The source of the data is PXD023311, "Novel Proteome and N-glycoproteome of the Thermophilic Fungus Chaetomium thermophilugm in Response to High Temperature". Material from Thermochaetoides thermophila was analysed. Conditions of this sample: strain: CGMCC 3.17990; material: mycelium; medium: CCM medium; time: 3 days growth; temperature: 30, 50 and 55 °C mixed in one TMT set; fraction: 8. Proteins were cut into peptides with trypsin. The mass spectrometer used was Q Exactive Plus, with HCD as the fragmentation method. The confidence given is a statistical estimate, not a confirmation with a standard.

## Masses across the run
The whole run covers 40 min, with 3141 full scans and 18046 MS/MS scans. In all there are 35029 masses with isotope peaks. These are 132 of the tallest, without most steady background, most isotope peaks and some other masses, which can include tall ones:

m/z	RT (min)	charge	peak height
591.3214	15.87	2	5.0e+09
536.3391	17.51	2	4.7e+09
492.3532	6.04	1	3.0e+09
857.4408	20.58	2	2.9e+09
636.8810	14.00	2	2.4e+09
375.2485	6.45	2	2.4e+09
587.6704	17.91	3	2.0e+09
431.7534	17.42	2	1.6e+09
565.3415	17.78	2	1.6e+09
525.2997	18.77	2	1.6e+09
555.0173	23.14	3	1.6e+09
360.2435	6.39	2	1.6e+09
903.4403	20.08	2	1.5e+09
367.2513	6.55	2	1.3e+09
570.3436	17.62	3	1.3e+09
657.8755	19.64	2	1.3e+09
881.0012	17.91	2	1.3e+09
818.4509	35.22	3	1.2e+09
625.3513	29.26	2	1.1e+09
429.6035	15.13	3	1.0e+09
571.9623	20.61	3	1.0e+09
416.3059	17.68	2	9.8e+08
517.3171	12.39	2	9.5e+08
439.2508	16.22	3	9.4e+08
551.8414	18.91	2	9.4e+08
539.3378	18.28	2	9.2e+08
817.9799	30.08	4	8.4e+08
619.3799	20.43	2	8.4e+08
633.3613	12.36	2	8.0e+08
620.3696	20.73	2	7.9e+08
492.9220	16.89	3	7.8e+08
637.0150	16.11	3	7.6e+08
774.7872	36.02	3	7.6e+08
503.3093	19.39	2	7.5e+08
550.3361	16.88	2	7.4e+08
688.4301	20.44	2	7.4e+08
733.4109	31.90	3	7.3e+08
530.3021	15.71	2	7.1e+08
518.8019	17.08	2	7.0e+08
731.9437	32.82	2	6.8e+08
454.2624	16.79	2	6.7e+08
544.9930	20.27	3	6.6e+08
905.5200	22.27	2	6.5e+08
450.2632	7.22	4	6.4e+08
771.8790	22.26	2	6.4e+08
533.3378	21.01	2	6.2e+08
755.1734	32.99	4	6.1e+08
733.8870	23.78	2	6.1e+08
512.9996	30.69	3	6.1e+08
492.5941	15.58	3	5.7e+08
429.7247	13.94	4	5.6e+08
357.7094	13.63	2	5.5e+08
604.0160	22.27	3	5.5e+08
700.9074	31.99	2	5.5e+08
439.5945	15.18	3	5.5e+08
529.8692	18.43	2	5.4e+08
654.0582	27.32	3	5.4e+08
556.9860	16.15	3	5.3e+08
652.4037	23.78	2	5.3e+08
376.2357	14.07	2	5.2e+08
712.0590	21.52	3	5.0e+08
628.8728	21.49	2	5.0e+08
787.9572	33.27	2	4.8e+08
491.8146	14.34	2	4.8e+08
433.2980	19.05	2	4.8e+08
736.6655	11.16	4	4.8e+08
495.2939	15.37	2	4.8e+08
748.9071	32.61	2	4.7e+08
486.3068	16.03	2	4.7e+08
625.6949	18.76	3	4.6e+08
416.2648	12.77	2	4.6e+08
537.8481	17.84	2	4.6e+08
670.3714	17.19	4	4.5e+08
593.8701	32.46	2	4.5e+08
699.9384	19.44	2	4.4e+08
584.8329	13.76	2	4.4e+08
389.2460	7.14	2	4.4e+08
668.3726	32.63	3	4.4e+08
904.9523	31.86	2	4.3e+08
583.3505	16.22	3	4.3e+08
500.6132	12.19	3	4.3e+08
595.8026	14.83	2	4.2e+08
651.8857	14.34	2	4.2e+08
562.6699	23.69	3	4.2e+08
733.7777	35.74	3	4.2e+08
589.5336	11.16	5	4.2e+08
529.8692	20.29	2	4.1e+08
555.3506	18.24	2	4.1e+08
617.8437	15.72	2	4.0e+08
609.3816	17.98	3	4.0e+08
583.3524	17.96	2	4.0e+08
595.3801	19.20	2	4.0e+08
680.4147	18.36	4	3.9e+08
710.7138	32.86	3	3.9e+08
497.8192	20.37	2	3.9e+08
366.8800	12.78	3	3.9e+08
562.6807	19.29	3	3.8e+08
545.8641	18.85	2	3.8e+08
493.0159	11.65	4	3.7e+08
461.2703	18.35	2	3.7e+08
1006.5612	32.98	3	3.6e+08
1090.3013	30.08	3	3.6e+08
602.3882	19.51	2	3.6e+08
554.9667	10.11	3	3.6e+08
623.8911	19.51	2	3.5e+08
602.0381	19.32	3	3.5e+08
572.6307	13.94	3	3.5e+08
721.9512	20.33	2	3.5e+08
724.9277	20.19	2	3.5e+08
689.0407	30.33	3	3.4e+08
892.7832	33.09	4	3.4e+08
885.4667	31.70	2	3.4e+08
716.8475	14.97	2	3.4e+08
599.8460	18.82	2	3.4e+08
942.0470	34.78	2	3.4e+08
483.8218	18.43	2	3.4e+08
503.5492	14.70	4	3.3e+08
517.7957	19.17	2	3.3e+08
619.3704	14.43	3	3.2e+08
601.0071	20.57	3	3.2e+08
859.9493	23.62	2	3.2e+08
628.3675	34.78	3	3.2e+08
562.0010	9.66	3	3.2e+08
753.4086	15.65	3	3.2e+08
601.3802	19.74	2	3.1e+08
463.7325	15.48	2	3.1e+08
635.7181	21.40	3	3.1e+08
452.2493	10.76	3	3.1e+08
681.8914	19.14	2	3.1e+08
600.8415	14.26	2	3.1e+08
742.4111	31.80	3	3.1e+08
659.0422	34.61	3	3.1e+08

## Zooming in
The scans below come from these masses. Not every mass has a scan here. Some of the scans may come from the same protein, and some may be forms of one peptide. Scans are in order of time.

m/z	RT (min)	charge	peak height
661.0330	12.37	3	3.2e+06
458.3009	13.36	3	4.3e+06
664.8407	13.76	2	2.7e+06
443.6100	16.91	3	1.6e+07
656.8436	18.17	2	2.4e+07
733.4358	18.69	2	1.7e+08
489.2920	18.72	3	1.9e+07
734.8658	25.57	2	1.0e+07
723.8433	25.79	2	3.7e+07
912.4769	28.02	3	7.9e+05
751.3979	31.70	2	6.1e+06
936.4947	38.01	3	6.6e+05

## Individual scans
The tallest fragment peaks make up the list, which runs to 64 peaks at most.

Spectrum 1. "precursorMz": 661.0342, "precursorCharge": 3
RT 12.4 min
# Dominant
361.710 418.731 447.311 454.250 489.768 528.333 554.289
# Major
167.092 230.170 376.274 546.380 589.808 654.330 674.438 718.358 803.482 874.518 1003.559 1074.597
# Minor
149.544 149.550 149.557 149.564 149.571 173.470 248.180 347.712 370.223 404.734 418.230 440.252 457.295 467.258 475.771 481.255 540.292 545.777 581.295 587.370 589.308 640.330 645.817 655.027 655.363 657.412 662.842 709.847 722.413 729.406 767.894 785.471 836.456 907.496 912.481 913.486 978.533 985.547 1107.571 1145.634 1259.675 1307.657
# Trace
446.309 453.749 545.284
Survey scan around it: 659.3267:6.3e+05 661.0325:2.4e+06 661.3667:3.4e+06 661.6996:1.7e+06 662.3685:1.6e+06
Sequence: (tmt)-GAVAH(cam)NAAEAEQVAK(tmt) (90%)
Labelled peaks:
ion	m/z
b6^2	418.73
b7^2	454.25
b9^2	554.29
b5^2	361.71
y2	447.31
b8^2	489.77
b4	528.33
y3	546.38
b11^2	654.33
y6	874.52
b10^2	589.81
y4	674.44
y5	803.48
y1	376.27
y7	1003.56
y8	1074.60
b12^2	718.36
whole tag	230.17
b3	457.30
y9	1145.63
y10	1259.68
p-NH3^3	655.36
y4-NH3	657.41
b9-NH3^2	545.78
p-H2O^3	655.03
b8-NH3^2	481.26
b10-NH3^2	581.30
b5	722.41
b13^2	767.89
b11-NH3^2	645.82
y7-H2O	985.55
b6	836.46
y5-H2O	785.47
b12-NH3^2	709.85
b9	1107.57
b7	907.50
b11	1307.66
b8	978.53
b9-H2O^2	545.28

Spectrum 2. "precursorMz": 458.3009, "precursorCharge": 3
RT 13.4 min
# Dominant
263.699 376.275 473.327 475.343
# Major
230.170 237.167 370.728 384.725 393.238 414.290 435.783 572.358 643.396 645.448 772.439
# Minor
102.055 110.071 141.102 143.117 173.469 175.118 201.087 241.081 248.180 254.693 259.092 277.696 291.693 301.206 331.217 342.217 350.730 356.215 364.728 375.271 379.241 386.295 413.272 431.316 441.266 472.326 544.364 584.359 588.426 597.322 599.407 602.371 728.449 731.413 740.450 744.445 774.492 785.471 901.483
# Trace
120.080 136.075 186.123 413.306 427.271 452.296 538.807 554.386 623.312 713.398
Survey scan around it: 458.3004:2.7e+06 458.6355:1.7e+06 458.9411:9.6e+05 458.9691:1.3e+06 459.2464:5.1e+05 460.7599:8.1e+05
Sequence: (tmt)-ALASALAAPK(tmt) isolated at M+2 (99%)
Labelled peaks:
ion	m/z
y1	376.28
y2	473.33
b4	572.36
b5	643.40
whole tag	230.17
y2^2	237.17
b2	414.29
b1	301.21
y3	544.36
a2	386.30

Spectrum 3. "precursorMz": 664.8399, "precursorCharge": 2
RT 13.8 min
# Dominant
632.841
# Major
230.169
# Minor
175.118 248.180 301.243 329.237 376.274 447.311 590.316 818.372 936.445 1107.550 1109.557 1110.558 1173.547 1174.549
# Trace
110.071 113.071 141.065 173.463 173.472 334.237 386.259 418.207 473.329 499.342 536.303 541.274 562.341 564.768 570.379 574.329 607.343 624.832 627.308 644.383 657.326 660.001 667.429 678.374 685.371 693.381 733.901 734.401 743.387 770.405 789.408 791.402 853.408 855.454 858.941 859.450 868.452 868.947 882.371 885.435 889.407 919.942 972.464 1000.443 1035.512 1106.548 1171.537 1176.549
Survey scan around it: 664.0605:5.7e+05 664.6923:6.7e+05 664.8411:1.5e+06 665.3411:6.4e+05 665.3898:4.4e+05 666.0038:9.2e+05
Sequence: (tmt)-VM(ox)C(cam)MDAK(tmt) (90%)
Labelled peaks:
ion	m/z
p-CH4SO^2	632.84
whole tag	230.17
y2	447.31
y6-CH4SO	936.45
b5-CH4SO	818.37
a1	301.24
y1	376.27
b1	329.24
y5	853.41
y4	693.38
b5	882.37
y5-H2O^2	418.21
y3	562.34
y6	1000.44
b6-CH4SO	889.41

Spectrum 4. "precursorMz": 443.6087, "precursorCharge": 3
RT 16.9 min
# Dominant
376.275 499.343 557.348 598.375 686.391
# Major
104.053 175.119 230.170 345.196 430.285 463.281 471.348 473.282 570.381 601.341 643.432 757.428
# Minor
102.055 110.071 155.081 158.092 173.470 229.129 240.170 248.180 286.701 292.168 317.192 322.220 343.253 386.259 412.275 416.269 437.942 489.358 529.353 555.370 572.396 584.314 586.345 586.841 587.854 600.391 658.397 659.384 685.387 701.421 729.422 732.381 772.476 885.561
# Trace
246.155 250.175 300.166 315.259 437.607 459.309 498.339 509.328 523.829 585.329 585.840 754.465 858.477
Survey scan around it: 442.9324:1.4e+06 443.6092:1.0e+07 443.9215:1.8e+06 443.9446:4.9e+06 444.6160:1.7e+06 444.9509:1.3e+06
Sequence: none found
Some peaks fit a peptide that may have been co-isolated: (tmt)-LSPAMQGVAAR, 3+, precursor 443.92. Ions: y1 175.12, y2 246.16, y3 317.19, b2 430.29, y5 473.28, b4 598.38, y6 601.34, y7 732.38

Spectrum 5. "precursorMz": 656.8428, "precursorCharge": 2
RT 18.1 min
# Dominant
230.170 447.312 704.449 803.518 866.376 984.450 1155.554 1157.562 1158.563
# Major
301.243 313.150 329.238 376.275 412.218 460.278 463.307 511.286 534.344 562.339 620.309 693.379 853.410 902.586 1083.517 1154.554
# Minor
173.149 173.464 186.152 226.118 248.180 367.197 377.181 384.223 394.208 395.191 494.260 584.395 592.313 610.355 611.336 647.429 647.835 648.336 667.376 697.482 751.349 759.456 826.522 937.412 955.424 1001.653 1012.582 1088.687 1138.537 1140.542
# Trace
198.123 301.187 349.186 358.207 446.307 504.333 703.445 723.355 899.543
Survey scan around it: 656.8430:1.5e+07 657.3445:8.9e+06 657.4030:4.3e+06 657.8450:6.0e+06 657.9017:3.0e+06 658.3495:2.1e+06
Against scan 3, this peptide measures about 15.99 Da lighter. Shared peaks include scan 3's b1, y1, y2, y3, y4 and y5. Shifted by that mass: that scan's b5 to 866.38, y6 to 984.45.
Sequence: (tmt)-VMC(cam)MDAK(tmt) (99%)
Labelled peaks:
ion	m/z
y2	447.31
b5	866.38
whole tag	230.17
y6	984.45
b1	329.24
a1	301.24
y5	853.41
y1	376.28
b2	460.28
y4	693.38
b3	620.31
y3	562.34
b6	937.41
b4	751.35
p-NH3^2	648.34
a3	592.31
p-H2O^2	647.84
a4	723.36

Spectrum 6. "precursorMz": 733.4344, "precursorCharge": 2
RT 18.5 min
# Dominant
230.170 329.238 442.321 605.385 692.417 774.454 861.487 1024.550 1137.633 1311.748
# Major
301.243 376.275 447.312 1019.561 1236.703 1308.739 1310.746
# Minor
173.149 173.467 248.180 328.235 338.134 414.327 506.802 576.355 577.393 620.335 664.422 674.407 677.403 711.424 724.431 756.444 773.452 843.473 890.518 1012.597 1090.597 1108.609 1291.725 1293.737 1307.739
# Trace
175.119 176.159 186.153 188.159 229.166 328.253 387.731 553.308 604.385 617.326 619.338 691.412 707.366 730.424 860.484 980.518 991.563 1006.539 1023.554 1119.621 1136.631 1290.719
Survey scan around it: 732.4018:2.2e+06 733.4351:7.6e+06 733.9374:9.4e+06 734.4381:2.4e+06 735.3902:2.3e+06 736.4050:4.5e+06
Sequence: (tmt)-VIYSPTEAK(tmt) (99%)
Labelled peaks:
ion	m/z
y5	774.45
b1	329.24
whole tag	230.17
y6	861.49
b2	442.32
y7	1024.55
y8	1137.63
b4	692.42
b3	605.39
a1	301.24
y2	447.31
y1	376.28
b7	1019.56
p-H2O^2	724.43
a2	414.33
y3	576.36
b8	1090.60
a3	577.39
a4	664.42
y4	677.40
b6	890.52
y5-H2O	756.44
b4-H2O	674.41
y6-H2O	843.47
y7-H2O	1006.54
a7	991.56
y5^2	387.73
y8-H2O	1119.62

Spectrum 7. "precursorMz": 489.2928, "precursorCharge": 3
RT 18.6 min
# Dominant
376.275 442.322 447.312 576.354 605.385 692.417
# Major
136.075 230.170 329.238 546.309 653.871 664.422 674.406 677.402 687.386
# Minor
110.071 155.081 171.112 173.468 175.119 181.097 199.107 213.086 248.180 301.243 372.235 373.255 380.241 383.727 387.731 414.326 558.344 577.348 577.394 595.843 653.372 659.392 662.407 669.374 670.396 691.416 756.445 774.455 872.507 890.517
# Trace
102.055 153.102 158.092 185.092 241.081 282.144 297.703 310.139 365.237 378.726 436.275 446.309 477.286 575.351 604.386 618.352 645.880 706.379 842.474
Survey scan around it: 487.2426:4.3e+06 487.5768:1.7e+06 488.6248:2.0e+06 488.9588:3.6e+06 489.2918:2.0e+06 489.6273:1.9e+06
Same neutral mass as scan 6, at another charge and at about the same time. Shared peaks include scan 6's b4, b6, y1, y2, y3, y4, y5 and y5^2.
Sequence: (tmt)-VIYSPTEAK(tmt) (99%)
Labelled peaks:
ion	m/z
b4	692.42
y2	447.31
b3	605.39
b2	442.32
y1	376.28
y3	576.35
y4	677.40
b4-H2O	674.41
b1	329.24
whole tag	230.17
Imm-Y	136.08
a4	664.42
y3-H2O	558.34
internal PT-CO	171.11
b6-H2O	872.51
internal PT-H2O	181.10
a1	301.24
y5-H2O	756.45
y5	774.46
y4-H2O	659.39
y5^2	387.73
a2	414.33
internal PT	199.11
b6	890.52
a3	577.39
Imm-E	102.06
internal SP	185.09
y5-H2O^2	378.73

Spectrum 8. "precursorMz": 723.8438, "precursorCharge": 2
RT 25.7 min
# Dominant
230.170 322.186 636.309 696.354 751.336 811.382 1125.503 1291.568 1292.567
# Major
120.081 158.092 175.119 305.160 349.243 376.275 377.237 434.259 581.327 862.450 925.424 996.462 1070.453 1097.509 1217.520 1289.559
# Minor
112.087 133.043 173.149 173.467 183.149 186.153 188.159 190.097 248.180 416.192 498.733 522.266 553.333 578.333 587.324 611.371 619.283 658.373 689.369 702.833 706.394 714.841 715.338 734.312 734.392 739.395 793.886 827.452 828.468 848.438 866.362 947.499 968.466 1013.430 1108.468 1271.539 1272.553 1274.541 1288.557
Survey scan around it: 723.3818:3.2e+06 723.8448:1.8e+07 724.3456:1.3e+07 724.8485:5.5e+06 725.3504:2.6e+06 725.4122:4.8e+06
Sequence: (tmt)-FGFDDNAEFR (99%)
Labelled peaks:
ion	m/z
y2	322.19
y5	636.31
b5	811.38
whole tag	230.17
b8	1125.50
y6	751.34
b4	696.35
y1	175.12
y9	1070.45
b6	925.42
b7	996.46
Imm-F	120.08
b1	377.24
y2-NH3	305.16
a1	349.24
b3	581.33
a8	1097.51
y1-NH3	158.09
b2	434.26
p-NH3^2	715.34
y5-NH3	619.28
a7	968.47
y7	866.36
p-H2O^2	714.84
a3	553.33
y4	522.27
y8	1013.43
Imm-R-NH3	112.09
b8-NH3	1108.47
y6-NH3	734.31

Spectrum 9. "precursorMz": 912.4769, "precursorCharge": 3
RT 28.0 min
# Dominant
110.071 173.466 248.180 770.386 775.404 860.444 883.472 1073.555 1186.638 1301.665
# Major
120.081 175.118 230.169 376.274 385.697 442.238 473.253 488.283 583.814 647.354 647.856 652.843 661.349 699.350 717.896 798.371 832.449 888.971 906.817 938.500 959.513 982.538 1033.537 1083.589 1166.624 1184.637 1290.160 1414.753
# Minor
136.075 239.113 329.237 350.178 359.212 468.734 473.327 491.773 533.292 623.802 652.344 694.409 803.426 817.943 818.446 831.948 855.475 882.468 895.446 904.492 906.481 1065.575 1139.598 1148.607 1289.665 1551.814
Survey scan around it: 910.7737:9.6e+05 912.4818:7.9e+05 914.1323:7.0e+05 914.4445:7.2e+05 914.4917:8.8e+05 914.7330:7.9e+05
Sequence: (tmt)-ENPEAIVTTHIDINVGVTDEIAR (90%)
Labelled peaks:
ion	m/z
y12	1301.67
b12^2	775.40
Imm-H	110.07
b5	770.39
b6	883.47
y8	860.44
y10	1073.56
y11	1186.64
y13	1414.75
b7	982.54
whole tag	230.17
b9-H2O	1166.62
b9	1184.64
y9	959.51
b8	1083.59
b10^2	661.35
y4	488.28
y1	175.12
b4	699.35
p-NH3^3	906.82
b14^2	888.97
b11^2	717.90
b2	473.25
b10-NH3^2	652.84
b15^2	938.50
b13^2 13C	832.45
b10-H2O^2	652.34
b13^2	831.95
b1	359.21
p-H2O^3	906.48
internal TH	239.11
b8-H2O	1065.58
y14	1551.81
a6	855.48
y7	803.43

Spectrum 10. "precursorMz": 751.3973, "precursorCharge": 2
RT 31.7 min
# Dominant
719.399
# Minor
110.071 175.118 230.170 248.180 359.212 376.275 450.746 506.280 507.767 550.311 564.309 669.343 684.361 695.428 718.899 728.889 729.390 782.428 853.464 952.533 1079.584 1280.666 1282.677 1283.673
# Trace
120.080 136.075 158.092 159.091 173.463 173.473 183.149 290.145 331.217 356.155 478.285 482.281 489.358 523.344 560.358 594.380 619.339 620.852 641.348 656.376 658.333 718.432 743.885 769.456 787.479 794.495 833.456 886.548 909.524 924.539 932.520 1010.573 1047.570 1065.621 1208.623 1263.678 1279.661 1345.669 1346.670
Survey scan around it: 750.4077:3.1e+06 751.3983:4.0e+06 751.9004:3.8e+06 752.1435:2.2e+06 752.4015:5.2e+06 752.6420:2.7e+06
Sequence: (tmt)-EFYLAVLM(ox)DR (99%)
Labelled peaks:
ion	m/z
p-CH4SO^2	719.40
whole tag	230.17
b5	853.46
y1	175.12
b6	952.53
b4	782.43
b1	359.21
b3	669.34
y9-CH4SO	1079.58
b2	506.28
a6	924.54
Imm-F	120.08
Imm-Y	136.08
b7	1065.62
b9-CH4SO	1263.68
a2	478.29
a3	641.35
y8-CH4SO	932.52
a1	331.22
y7-CH4SO	769.46
y7	833.46
y6-CH4SO	656.38
y2	290.15
y1-NH3	158.09

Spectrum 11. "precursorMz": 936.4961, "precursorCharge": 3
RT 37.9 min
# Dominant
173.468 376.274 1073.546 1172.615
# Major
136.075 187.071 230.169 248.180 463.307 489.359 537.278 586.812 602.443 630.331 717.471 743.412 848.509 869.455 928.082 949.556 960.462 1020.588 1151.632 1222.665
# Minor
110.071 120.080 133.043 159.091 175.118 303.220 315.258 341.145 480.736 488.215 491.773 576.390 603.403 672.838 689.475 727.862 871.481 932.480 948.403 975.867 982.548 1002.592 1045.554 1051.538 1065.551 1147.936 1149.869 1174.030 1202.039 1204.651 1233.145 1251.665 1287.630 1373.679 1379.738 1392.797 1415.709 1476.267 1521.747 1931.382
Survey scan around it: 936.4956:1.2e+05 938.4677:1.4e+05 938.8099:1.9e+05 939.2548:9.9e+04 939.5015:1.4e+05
Sequence: (tmt)-LDGDIGC(cam)LVN(deam)GAGLAMATMDIIK(tmt) (98%)
Labelled peaks:
ion	m/z
y1	376.27
b9	1172.62
b8	1073.55
b7	960.46
whole tag	230.17
y6	949.56
y2	489.36
y4	717.47
y5	848.51
y7	1020.59
y9	1222.67
y8	1151.63
b5	743.41
y3	602.44
b4	630.33
a8	1045.55
internal C(cam)LVN(deam)	488.22
a1	315.26
b10	1287.63
y9-H2O	1204.65
b12	1415.71
Imm-C(cam)	133.04

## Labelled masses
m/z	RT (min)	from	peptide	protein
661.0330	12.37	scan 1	(tmt)-GAVAH(cam)NAAEAEQVAK(tmt)	Succinate--CoA ligase [ADP-forming] subunit beta, mitochondrial (G0RY46)
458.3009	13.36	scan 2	(tmt)-ALASALAAPK(tmt) isolated at M+2	Succinate--CoA ligase [ADP-forming] subunit beta, mitochondrial (G0RY46)
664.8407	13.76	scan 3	(tmt)-VM(ox)C(cam)MDAK(tmt)	Succinate--CoA ligase [ADP-forming] subunit beta, mitochondrial (G0RY46)
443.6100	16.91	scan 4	not assigned	-
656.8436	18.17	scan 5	(tmt)-VMC(cam)MDAK(tmt)	Succinate--CoA ligase [ADP-forming] subunit beta, mitochondrial (G0RY46)
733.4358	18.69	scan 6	(tmt)-VIYSPTEAK(tmt)	Succinate--CoA ligase [ADP-forming] subunit beta, mitochondrial (G0RY46)
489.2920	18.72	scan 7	(tmt)-VIYSPTEAK(tmt)	Succinate--CoA ligase [ADP-forming] subunit beta, mitochondrial (G0RY46)
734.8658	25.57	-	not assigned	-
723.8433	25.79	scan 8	(tmt)-FGFDDNAEFR	Succinate--CoA ligase [ADP-forming] subunit beta, mitochondrial (G0RY46)
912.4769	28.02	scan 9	(tmt)-ENPEAIVTTHIDINVGVTDEIAR	Succinate--CoA ligase [ADP-forming] subunit beta, mitochondrial (G0RY46)
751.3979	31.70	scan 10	(tmt)-EFYLAVLM(ox)DR	Succinate--CoA ligase [ADP-forming] subunit beta, mitochondrial (G0RY46)
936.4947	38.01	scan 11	(tmt)-LDGDIGC(cam)LVN(deam)GAGLAMATMDIIK(tmt)	Succinate--CoA ligase [ADP-forming] subunit beta, mitochondrial (G0RY46)

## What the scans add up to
- Scans 1, 2, 3, 5, 6, 7, 8, 9, 10 and 11: 8 peptides of Succinate--CoA ligase [ADP-forming] subunit beta, mitochondrial (CTHT_0005390, G0RY46, Chaetomium thermophilum). These scans cover residues 424-433, 501-515, 548-556, 593-602, 625-647, 695-711 and 741-763 of its 890 residues.